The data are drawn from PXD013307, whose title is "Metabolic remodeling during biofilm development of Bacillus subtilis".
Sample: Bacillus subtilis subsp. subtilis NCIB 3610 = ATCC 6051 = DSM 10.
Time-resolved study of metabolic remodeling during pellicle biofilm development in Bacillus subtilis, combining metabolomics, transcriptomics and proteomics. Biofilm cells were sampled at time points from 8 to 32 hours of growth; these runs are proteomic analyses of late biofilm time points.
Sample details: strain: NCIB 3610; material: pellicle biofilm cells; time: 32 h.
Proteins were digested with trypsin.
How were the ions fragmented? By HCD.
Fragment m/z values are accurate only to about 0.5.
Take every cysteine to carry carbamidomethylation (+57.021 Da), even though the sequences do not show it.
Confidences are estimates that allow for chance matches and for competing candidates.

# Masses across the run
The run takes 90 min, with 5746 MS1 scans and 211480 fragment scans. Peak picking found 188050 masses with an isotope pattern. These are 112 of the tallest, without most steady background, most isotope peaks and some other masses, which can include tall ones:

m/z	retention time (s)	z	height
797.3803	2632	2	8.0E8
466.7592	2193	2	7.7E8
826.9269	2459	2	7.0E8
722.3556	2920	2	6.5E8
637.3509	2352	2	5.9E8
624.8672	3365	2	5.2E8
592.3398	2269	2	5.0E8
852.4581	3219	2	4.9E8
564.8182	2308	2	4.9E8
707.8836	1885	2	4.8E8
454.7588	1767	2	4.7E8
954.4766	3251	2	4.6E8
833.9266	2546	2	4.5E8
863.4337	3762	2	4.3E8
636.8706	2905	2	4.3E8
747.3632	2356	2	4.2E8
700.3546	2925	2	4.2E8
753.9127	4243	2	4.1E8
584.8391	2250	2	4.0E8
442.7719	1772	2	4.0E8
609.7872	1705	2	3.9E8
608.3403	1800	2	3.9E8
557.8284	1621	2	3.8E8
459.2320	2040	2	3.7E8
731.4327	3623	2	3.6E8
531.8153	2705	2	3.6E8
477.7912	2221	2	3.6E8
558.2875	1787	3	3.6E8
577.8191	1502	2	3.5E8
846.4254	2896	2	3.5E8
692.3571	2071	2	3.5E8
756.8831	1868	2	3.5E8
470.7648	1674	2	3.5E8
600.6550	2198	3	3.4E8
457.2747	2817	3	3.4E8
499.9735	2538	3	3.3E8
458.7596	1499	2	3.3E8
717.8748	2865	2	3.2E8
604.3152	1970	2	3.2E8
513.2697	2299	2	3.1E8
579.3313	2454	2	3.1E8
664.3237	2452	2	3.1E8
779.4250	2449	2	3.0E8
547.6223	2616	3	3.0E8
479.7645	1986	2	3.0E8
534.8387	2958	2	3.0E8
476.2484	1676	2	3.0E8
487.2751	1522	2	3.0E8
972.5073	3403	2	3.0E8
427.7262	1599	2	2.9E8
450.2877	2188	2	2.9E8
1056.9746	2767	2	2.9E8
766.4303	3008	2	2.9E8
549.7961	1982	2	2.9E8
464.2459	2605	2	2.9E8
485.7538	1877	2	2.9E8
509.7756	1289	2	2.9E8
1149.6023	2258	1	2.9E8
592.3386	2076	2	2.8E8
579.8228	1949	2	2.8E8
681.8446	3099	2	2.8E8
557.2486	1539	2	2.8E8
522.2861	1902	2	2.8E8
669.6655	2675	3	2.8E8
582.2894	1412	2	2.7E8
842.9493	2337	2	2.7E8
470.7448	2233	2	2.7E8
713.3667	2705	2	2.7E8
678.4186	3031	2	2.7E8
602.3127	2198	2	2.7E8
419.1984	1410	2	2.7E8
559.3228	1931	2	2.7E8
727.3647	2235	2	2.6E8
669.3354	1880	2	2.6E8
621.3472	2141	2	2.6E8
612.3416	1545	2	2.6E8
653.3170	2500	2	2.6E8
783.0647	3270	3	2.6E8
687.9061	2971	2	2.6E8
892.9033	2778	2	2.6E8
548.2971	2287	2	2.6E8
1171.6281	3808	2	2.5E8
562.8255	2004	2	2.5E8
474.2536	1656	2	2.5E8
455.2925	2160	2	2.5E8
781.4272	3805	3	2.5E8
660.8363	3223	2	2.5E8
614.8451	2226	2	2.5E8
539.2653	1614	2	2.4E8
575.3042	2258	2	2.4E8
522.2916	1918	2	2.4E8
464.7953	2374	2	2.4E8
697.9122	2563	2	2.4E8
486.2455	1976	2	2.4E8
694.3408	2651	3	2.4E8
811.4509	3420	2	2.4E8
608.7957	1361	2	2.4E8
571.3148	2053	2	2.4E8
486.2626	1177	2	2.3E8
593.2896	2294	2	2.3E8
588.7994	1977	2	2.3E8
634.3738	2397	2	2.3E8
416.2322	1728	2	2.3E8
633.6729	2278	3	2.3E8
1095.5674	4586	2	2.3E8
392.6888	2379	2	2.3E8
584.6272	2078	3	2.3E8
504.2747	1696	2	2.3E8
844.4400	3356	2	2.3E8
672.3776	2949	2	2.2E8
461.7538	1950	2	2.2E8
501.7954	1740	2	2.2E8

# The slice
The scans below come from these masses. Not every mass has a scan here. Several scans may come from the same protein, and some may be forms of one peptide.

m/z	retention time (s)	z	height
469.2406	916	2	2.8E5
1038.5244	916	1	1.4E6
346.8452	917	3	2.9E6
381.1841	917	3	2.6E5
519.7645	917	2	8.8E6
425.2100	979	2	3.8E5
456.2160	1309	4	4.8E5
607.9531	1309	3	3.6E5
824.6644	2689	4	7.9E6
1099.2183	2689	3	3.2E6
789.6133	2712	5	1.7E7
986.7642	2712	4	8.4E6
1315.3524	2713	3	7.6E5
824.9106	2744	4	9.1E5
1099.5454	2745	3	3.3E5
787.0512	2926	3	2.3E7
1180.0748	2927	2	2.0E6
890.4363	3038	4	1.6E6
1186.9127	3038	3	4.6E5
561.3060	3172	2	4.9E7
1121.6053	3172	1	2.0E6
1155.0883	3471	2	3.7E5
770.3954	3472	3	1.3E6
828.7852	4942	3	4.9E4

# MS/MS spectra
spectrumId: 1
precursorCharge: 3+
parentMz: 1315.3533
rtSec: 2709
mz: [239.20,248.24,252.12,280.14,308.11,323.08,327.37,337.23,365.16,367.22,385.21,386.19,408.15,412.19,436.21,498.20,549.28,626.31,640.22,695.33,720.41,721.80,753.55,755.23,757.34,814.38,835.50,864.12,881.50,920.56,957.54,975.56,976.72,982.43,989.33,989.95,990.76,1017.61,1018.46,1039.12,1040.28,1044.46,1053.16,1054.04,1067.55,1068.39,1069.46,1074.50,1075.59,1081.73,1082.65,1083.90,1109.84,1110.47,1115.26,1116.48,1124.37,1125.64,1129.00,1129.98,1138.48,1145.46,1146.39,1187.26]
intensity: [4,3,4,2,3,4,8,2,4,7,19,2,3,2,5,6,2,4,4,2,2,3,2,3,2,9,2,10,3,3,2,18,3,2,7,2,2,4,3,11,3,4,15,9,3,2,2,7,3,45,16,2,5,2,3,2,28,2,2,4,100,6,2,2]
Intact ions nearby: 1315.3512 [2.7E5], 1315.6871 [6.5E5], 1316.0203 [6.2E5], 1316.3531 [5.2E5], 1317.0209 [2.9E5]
Call: IGRPSELQTSGGGSDANVIAGHGIPTVNLAVGYEQIHTK
Reliability: 99%
Fragment annotation: 1138.48 [b24++], 1081.73 [b23++], 385.21 [y3+], 975.56 [y8+ or b21-H2O++], 1053.16 [b22++ or y20++], 864.12 [b18++], 814.38 [b17++], 327.37 [b3+], 1074.50 [y9+], 367.22 [y3-H2O+], 498.20 [y4+], 640.22 [b6+], 626.31 [y5+], 1017.61 [y19++], 1075.59 [y9+ isotope], 755.23 [y6+], 248.24 [y2+], 881.50 [b8+], 386.19 [y3+ isotope], 982.43 [b9+], 1069.46 [b10+]

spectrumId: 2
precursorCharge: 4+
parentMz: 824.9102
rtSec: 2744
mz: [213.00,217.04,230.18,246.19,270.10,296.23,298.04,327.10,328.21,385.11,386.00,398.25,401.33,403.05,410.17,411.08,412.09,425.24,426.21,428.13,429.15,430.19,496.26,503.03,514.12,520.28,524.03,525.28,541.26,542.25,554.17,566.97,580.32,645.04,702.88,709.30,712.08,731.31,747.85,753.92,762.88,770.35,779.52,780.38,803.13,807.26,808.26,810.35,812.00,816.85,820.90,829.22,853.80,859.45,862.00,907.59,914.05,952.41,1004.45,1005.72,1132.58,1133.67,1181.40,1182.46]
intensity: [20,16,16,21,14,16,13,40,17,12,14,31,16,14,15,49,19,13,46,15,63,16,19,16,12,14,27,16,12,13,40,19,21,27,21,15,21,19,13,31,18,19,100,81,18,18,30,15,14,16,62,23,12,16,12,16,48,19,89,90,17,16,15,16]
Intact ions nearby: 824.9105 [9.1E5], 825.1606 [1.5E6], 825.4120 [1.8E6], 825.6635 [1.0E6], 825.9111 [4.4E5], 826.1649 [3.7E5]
Call: QTDTIYFTSHMDTVVPGN(+0.98)GVKPVVENGYVK
Reliability: 90%
Fragment annotation: 779.52 [y15++], 1004.45 [y9+], 429.15 [b4-NH3+], 327.10 [b3-H2O+], 808.26 [y7+], 645.04 [y12++], 829.22 [y16++], 246.19 [y2+], 580.32 [y5+], 213.00 [b2-NH3+], 566.97 [y10++], 952.41 [b8-H2O+], 1132.58 [y10+], 430.19 [b4-NH3+ isotope], 230.18 [b2+], 907.59 [y8+], 503.03 [y9++], 1133.67 [y10+ isotope], 810.35 [y23+++], 428.13 [b4-H2O+], 709.30 [y6+], 542.25 [b5-NH3+], 541.26 [b5-H2O+]

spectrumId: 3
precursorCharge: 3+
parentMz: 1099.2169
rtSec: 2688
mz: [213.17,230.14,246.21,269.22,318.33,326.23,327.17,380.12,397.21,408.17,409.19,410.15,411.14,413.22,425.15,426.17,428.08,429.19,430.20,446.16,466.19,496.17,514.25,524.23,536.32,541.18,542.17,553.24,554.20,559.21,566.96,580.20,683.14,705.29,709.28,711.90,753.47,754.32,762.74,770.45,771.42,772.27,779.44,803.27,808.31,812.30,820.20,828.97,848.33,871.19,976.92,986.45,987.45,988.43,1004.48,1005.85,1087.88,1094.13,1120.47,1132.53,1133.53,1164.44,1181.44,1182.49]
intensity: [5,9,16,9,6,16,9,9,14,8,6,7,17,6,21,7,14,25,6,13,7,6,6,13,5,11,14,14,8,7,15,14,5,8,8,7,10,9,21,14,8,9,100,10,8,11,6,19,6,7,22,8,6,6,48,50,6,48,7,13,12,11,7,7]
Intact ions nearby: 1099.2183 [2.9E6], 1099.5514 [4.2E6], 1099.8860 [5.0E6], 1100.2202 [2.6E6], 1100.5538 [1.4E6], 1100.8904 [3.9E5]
Against scan 2, this peptide measures about 0.98 Da lighter. The peaks in common include that scan's b2+, y2+, y5+, y6+, y7+, y9+, y10+ and y10++.
Call: QTDTIYFTSHMDTVVPGNGVKPVVENGYVK
Reliability: 90%
Fragment annotation: 1004.48 [y9+], 429.19 [b4-NH3+], 246.21 [y2+], 566.96 [y10++], 428.08 [b4-H2O+], 542.17 [b5-NH3+], 580.20 [y5+], 446.16 [b4+], 1132.53 [y10+], 541.18 [b5-H2O+], 230.14 [b2+], 986.45 [y9-H2O+ or y19++], 705.29 [b6-NH3+], 808.31 [y7+], 709.28 [y6+], 559.21 [b5+], 466.19 [y4+], 430.20 [b4-NH3+ isotope], 213.17 [b2-NH3+]

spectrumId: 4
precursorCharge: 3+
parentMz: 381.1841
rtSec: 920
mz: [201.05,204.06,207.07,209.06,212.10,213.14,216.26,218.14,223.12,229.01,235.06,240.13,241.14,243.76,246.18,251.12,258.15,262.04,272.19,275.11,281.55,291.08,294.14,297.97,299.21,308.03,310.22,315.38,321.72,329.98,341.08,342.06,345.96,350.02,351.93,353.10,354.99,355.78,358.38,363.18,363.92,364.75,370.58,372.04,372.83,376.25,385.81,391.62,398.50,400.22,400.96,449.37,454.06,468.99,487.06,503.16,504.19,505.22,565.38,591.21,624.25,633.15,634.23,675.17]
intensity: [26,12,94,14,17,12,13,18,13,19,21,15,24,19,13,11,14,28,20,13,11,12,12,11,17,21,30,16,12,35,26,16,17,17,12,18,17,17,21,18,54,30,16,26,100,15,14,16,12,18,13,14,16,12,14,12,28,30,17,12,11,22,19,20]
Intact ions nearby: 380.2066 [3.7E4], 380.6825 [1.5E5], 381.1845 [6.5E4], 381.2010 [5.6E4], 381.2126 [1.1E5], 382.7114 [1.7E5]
Call: no confident match

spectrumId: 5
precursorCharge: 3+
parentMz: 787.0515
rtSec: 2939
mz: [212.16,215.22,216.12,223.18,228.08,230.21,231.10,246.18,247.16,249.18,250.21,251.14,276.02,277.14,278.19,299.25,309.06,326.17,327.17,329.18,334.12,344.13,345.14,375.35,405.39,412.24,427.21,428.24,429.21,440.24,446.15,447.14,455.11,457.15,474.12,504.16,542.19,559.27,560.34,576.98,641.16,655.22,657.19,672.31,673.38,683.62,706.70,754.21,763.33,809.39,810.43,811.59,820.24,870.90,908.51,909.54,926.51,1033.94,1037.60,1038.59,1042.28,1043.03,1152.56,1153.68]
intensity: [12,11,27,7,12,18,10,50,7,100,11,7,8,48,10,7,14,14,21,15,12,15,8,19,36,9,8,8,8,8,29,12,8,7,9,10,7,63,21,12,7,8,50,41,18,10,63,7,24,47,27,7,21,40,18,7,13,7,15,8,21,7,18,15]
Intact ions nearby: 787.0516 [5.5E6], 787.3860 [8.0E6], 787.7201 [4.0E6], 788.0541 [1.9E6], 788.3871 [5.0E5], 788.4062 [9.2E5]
Call: FEGGTQTNIVCDEVHILAEAR
Reliability: 99%
Fragment annotation: 249.18 [a2+], 559.27 [y5+], 706.70 [y12++], 657.19 [y11++ or y17+++], 246.18 [y2+], 277.14 [b2+], 809.39 [y7+], 672.31 [y6+], 870.90 [y15++], 405.39 [y7++], 446.15 [y4+], 810.43 [y7+ isotope], 763.33 [y13++], 820.24 [y14++], 560.34 [y5+ isotope], 1042.28 [y19++], 908.51 [y8+], 1152.56 [y10+], 673.38 [y6+ isotope], 1153.68 [y10+ isotope], 1037.60 [y9+], 228.08 [y2-H2O+], 576.98 [y10++], 334.12 [b3+], 447.14 [y4+ isotope], 474.12 [b5-H2O+], 1038.59 [y9+ isotope], 428.24 [y4-H2O+], 909.54 [y8+ isotope], 542.19 [y5-NH3+]

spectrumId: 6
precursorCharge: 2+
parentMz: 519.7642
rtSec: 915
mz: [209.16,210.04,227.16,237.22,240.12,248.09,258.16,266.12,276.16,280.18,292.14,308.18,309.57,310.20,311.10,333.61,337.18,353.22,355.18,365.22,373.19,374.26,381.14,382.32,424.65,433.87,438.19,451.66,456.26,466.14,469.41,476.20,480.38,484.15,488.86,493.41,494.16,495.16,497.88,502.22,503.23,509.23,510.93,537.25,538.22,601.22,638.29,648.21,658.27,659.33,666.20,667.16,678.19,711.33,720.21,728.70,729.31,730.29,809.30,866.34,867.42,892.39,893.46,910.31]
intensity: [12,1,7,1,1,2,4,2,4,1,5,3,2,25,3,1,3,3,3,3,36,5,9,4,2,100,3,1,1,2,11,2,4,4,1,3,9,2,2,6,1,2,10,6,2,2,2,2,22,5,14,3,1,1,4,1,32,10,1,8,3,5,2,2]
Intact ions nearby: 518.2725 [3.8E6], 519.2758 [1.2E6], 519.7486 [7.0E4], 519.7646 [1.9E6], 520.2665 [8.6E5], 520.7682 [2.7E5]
Call: TAHAGVEPEK
Reliability: 99%
Fragment annotation: 433.87 [y8++], 373.19 [y3+], 729.31 [y7+], 310.20 [b3+], 658.27 [y6+], 666.20 [b7+], 469.41 [y9++], 730.29 [y7+ isotope], 510.93 [parent-H2O++], 381.14 [b4+], 866.34 [y8+], 537.25 [b6+], 502.22 [y4+], 659.33 [y6+ isotope], 892.39 [b9+], 292.14 [b3-H2O+], 374.26 [y3+ isotope], 276.16 [y2+], 484.15 [y4-H2O+], 258.16 [y2-H2O+], 438.19 [b5+], 667.16 [b7+ isotope], 353.22 [a4+], 365.22 [y7++], 867.42 [y8+ isotope], 355.18 [y3-H2O+], 893.46 [b9+ isotope], 538.22 [b6+ isotope], 503.23 [y4+ isotope]

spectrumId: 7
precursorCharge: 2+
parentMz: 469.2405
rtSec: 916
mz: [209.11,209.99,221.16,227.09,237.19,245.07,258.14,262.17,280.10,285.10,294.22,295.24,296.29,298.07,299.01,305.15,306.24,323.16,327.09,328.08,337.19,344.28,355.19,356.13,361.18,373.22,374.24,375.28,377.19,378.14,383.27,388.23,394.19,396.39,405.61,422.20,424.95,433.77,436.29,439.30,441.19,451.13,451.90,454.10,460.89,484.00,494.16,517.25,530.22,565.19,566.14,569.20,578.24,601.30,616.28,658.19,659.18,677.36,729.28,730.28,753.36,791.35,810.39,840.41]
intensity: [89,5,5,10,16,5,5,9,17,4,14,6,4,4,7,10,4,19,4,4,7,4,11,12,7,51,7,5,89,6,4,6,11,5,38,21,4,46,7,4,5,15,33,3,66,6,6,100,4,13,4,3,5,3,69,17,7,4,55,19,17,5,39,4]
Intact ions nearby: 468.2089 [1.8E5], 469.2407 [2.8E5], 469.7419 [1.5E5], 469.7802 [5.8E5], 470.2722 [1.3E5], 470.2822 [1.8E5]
Compared with scan 6, this peptide measures about 101.05 Da lighter. The two peak together, so the shorter may have broken off the longer in the ion source. Recurring here: that scan's y3+, y6+, y7+ and y8++. Shifted by that mass: that scan's b3+ to 209.11 (b2+ here), b4+ to 280.10 (b3+ here), b5+ to 337.19 (b4+ here), b6+ to 436.29 (b5+ here), b7+ to 565.19 (b6+ here).
Call: AHAGVEPEK
Reliability: 99%
Fragment annotation: 209.11 [b2+], 729.28 [y7+], 373.22 [y3+], 433.77 [y8++], 730.28 [y7+ isotope], 658.19 [y6+], 280.10 [b3+], 565.19 [b6+], 356.13 [y3-NH3+ or y7-H2O++], 355.19 [y3-H2O+], 262.17 [b3-H2O+], 337.19 [b4+], 436.29 [b5+], 659.18 [y6+ isotope], 374.24 [y3+ isotope], 791.35 [b8+], 258.14 [y2-H2O+], 566.14 [b6+ isotope], 601.30 [y5+]

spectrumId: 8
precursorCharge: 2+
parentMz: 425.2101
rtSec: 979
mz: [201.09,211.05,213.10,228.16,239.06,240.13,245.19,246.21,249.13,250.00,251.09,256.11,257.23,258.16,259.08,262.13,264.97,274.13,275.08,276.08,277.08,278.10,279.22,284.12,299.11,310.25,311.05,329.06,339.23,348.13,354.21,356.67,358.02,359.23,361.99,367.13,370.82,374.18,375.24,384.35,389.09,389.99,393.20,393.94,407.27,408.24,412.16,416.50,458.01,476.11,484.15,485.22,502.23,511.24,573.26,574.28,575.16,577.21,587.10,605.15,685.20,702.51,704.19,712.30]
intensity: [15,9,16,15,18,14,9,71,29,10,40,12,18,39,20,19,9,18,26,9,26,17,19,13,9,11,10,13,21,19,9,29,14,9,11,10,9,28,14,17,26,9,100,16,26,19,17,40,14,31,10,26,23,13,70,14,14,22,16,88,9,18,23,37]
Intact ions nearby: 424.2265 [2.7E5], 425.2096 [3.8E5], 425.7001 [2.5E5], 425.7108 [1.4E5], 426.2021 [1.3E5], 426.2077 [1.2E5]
Call: M(+15.99)EAQVQK
Reliability: 99%
Fragment annotation: 573.26 [y5+], 416.50 [parent-H2O++], 476.11 [b4+], 374.18 [y3+], 277.08 [b2+], 485.22 [y4-NH3+], 275.08 [y2+], 502.23 [y4+], 348.13 [b3+], 574.28 [y5+ isotope], 685.20 [b6-H2O+]

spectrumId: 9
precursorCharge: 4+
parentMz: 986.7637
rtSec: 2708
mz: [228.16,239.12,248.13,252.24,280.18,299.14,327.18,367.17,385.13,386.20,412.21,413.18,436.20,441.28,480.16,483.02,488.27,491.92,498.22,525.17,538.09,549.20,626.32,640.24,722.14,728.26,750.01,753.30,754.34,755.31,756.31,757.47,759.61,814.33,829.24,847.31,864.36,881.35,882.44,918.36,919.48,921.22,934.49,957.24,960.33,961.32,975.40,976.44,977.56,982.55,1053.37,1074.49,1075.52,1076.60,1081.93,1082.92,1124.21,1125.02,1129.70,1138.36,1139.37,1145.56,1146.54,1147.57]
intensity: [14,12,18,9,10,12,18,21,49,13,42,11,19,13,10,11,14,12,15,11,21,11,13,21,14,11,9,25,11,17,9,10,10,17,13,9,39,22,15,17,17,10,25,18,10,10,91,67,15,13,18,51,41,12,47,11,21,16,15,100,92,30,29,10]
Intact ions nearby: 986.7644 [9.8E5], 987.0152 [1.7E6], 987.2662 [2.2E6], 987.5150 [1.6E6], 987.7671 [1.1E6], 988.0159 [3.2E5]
The same neutral mass as scan 1, in a different charge state and at about the same time. Recurring here: scan 1's b23++, b24++, y2+, y3+, y4+, y5+, y6+ and y9+.
Call: IGRPSELQTSGGGSDANVIAGHGIPTVNLAVGYEQIHTK
Reliability: 99%
Fragment annotation: 1138.36 [b24++], 975.40 [y8+], 976.44 [y8+ isotope], 1074.49 [y9+], 385.13 [y3+], 1081.93 [b23++], 1075.52 [y9+ isotope], 864.36 [b8-NH3+ or b18++], 1145.56 [y10+], 753.30 [b7+], 881.35 [b8+], 640.24 [b6+], 367.17 [y3-H2O+], 327.18 [b3+], 1053.37 [y20++ or b22++], 248.13 [y2+], 918.36 [y7+], 814.33 [b17++], 755.31 [y6+], 882.44 [b8+ isotope], 498.22 [y4+], 488.27 [y8++], 626.32 [y5+], 386.20 [y3+ isotope], 441.28 [b8++], 299.14 [a3+], 491.92 [b9++], 754.34 [b7+ isotope], 757.47 [b16++], 480.16 [y4-H2O+], 756.31 [y6+ isotope]

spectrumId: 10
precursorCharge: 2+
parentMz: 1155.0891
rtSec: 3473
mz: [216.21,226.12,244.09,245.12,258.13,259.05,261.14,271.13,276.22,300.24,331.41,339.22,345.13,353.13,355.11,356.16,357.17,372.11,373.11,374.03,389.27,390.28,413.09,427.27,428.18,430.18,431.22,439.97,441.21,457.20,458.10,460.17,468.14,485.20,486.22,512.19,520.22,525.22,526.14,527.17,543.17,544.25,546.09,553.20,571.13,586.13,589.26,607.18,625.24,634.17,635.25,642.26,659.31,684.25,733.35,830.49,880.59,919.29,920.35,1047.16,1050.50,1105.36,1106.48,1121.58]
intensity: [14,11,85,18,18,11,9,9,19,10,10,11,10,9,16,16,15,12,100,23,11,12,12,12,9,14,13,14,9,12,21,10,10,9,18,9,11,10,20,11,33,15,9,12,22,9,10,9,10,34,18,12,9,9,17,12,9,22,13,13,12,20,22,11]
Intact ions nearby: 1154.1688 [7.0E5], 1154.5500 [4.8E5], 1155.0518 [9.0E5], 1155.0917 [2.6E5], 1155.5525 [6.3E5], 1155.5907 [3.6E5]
Call: TDGTTILGADDKAGLAAMFEAIK
Reliability: 90%
Fragment annotation: 571.13 [b6-H2O+], 458.10 [b5-H2O+], 1047.16 [y21++], 1050.50 [y10+], 830.49 [b9+], 1121.58 [y11+], 331.41 [y3+], 460.17 [y4+], 589.26 [b6+], 607.18 [y5+], 684.25 [b7-H2O+], 880.59 [y8+]

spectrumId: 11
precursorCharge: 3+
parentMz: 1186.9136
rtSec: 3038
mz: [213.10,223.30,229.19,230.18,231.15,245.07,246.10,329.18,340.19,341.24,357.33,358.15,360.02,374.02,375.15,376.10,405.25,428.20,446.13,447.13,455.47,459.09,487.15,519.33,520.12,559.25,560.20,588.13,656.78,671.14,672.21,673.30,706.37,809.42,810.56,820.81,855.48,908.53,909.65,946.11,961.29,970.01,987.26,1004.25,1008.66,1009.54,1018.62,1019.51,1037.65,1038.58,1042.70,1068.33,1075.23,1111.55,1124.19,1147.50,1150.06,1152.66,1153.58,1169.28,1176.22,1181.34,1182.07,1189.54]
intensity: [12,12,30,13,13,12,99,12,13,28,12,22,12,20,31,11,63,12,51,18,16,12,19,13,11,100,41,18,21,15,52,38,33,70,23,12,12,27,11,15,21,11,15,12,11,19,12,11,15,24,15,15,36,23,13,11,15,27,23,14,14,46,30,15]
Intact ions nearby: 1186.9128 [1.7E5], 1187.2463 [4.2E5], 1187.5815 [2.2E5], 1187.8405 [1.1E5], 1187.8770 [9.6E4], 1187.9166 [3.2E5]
Relative to scan 5, this peptide measures about 1199.59 Da heavier. The peaks in common include scan 5's y4+, y5+, y7+, y7++, y8+, y9+, y10+ and y12++.
Call: IDEETTANIGRFEGGTQTNIVCDEVHILAEAR
Reliability: 99%
Fragment annotation: 559.25 [y5+], 246.10 [y2+], 809.42 [y7+], 405.25 [y7++], 446.13 [y4+], 560.20 [y5+ isotope], 706.37 [y12++], 375.15 [y3+], 229.19 [b2+], 908.53 [y8+], 1152.66 [y10+], 810.56 [y7+ isotope], 1153.58 [y10+ isotope], 358.15 [b3+], 656.78 [y11++], 487.15 [b4+], 447.13 [y4+ isotope], 588.13 [b5+], 1037.65 [y9+], 519.33 [y9++], 340.19 [b3-H2O+], 1124.19 [b21++], 428.20 [y4-H2O+], 376.10 [y3+ isotope], 909.65 [y8+ isotope]

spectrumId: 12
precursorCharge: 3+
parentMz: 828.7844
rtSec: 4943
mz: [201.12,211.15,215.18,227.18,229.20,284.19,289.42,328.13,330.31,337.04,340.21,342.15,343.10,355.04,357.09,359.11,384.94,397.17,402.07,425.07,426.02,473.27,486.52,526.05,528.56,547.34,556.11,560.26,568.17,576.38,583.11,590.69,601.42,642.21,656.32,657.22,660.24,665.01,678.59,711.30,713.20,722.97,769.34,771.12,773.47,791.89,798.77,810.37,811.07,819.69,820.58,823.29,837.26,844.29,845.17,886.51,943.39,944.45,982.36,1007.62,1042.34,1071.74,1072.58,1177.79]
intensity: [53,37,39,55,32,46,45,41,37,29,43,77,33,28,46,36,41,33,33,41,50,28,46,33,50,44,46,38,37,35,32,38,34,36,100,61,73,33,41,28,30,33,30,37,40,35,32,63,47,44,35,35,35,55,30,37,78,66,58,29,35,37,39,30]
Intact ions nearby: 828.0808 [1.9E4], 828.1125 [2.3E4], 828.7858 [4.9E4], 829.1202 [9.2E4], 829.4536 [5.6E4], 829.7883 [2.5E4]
Call: MPIEELVK(+70.04)TAEMVVAIIEEAAK
Reliability: 75%
Fragment annotation: 656.32 [b11++], 943.39 [y9+], 342.15 [b3+], 660.24 [y6+], 844.29 [y8+], 201.12 [a2+], 547.34 [y5+], 773.47 [y7+], 886.51 [y16++], 1042.34 [y10+], 837.26 [y15++], 713.20 [b6+], 845.17 [y8+ isotope], 1007.62 [y18++]

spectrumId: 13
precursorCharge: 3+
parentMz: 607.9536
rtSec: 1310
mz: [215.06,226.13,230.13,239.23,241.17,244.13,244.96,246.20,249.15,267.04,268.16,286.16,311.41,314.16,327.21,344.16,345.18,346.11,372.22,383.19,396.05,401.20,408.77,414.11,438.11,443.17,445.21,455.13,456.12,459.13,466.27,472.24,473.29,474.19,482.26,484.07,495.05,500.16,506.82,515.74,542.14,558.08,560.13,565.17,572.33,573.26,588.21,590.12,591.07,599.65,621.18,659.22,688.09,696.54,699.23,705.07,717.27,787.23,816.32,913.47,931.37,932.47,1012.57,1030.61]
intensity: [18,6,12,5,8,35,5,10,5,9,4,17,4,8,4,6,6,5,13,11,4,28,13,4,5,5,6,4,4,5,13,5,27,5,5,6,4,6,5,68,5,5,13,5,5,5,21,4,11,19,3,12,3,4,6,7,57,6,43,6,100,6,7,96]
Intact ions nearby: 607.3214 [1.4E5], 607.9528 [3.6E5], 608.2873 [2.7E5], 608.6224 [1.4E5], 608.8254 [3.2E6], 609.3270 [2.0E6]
Call: HEFPINGQDYHTHAR
Reliability: 90%
Fragment annotation: 599.65 [y10++], 466.27 [y4-H2O+], 383.19 [y3+], 246.20 [y2+], 267.04 [b2+], 705.07 [y12++], 249.15 [b2-H2O+], 414.11 [b3+], 621.18 [y5+]

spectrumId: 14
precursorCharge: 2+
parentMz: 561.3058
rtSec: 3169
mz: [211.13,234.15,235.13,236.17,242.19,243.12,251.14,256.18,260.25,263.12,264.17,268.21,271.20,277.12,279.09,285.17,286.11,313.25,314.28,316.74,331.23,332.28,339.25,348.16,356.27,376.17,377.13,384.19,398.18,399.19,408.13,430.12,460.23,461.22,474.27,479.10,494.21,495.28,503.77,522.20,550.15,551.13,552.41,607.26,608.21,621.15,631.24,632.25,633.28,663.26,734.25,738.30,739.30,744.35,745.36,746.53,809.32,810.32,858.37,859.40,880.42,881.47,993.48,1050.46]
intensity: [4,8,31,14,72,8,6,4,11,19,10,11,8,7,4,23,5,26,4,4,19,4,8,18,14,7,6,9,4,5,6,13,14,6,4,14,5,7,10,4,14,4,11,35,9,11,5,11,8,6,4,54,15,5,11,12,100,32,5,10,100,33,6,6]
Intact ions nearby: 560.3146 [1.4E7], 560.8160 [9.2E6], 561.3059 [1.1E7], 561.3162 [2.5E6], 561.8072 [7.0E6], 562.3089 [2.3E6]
Compared with scan 10, the neutral mass is about 1187.57 Da lighter. Recurring here: that scan's y3+, y4+, y5+, y8+ and y10+.
Call: AGLAAMFEAIK
Reliability: 99%
Fragment annotation: 880.42 [y8+], 809.32 [y7+], 242.19 [b3+], 738.30 [y6+], 607.26 [y5+], 881.47 [y8+ isotope], 810.32 [y7+ isotope], 313.25 [b4+], 285.17 [a4+], 331.23 [y3+], 739.30 [y6+ isotope], 460.23 [y4+], 260.25 [y2+], 552.41 [parent-H2O++], 608.21 [y5+ isotope], 384.19 [b5+], 1050.46 [y10+], 993.48 [y9+]

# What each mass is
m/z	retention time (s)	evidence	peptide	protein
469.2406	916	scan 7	AHAGVEPEK	yqjE
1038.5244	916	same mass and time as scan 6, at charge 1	TAHAGVEPEK	yqjE
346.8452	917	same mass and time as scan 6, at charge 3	TAHAGVEPEK	yqjE
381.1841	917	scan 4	unassigned	-
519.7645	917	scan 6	TAHAGVEPEK	yqjE
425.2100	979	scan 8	M(+15.99)EAQVQK	yqjE
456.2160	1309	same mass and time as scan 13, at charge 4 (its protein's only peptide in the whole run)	HEFPINGQDYHTHAR	yomK (rests on one peptide)
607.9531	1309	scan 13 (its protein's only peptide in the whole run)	HEFPINGQDYHTHAR	yomK (rests on one peptide)
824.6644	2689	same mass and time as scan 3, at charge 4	QTDTIYFTSHMDTVVPGNGVKPVVENGYVK	yqjE
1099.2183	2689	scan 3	QTDTIYFTSHMDTVVPGNGVKPVVENGYVK	yqjE
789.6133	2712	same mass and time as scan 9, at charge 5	IGRPSELQTSGGGSDANVIAGHGIPTVNLAVGYEQIHTK	yqjE
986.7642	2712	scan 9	IGRPSELQTSGGGSDANVIAGHGIPTVNLAVGYEQIHTK	yqjE
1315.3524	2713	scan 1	IGRPSELQTSGGGSDANVIAGHGIPTVNLAVGYEQIHTK	yqjE
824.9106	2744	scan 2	QTDTIYFTSHMDTVVPGN(+0.98)GVKPVVENGYVK	yqjE
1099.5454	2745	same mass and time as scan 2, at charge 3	QTDTIYFTSHMDTVVPGN(+0.98)GVKPVVENGYVK	yqjE
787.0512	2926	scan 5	FEGGTQTNIVCDEVHILAEAR	yqjE
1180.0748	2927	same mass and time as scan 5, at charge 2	FEGGTQTNIVCDEVHILAEAR	yqjE
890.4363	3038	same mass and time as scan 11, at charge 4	IDEETTANIGRFEGGTQTNIVCDEVHILAEAR	yqjE
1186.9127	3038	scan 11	IDEETTANIGRFEGGTQTNIVCDEVHILAEAR	yqjE
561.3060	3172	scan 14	AGLAAMFEAIK	yqjE
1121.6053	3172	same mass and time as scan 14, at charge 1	AGLAAMFEAIK	yqjE
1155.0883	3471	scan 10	TDGTTILGADDKAGLAAMFEAIK	yqjE
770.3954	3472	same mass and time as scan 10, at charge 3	TDGTTILGADDKAGLAAMFEAIK	yqjE
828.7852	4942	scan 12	MPIEELVK(+70.04)TAEMVVAIIEEAAK (uncertain)	yqjE, if the peptide is right

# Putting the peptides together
- Scans 1, 2, 3, 5, 6, 7, 8, 9, 10, 11 and 14: 9 peptides of Uncharacterized protein YqjE (yqjE, P54542). These scans cover residues 67-119, 189-198, 218-249, 256-262 and 308-346 of its 371 residues. Scan 12 may belong here too.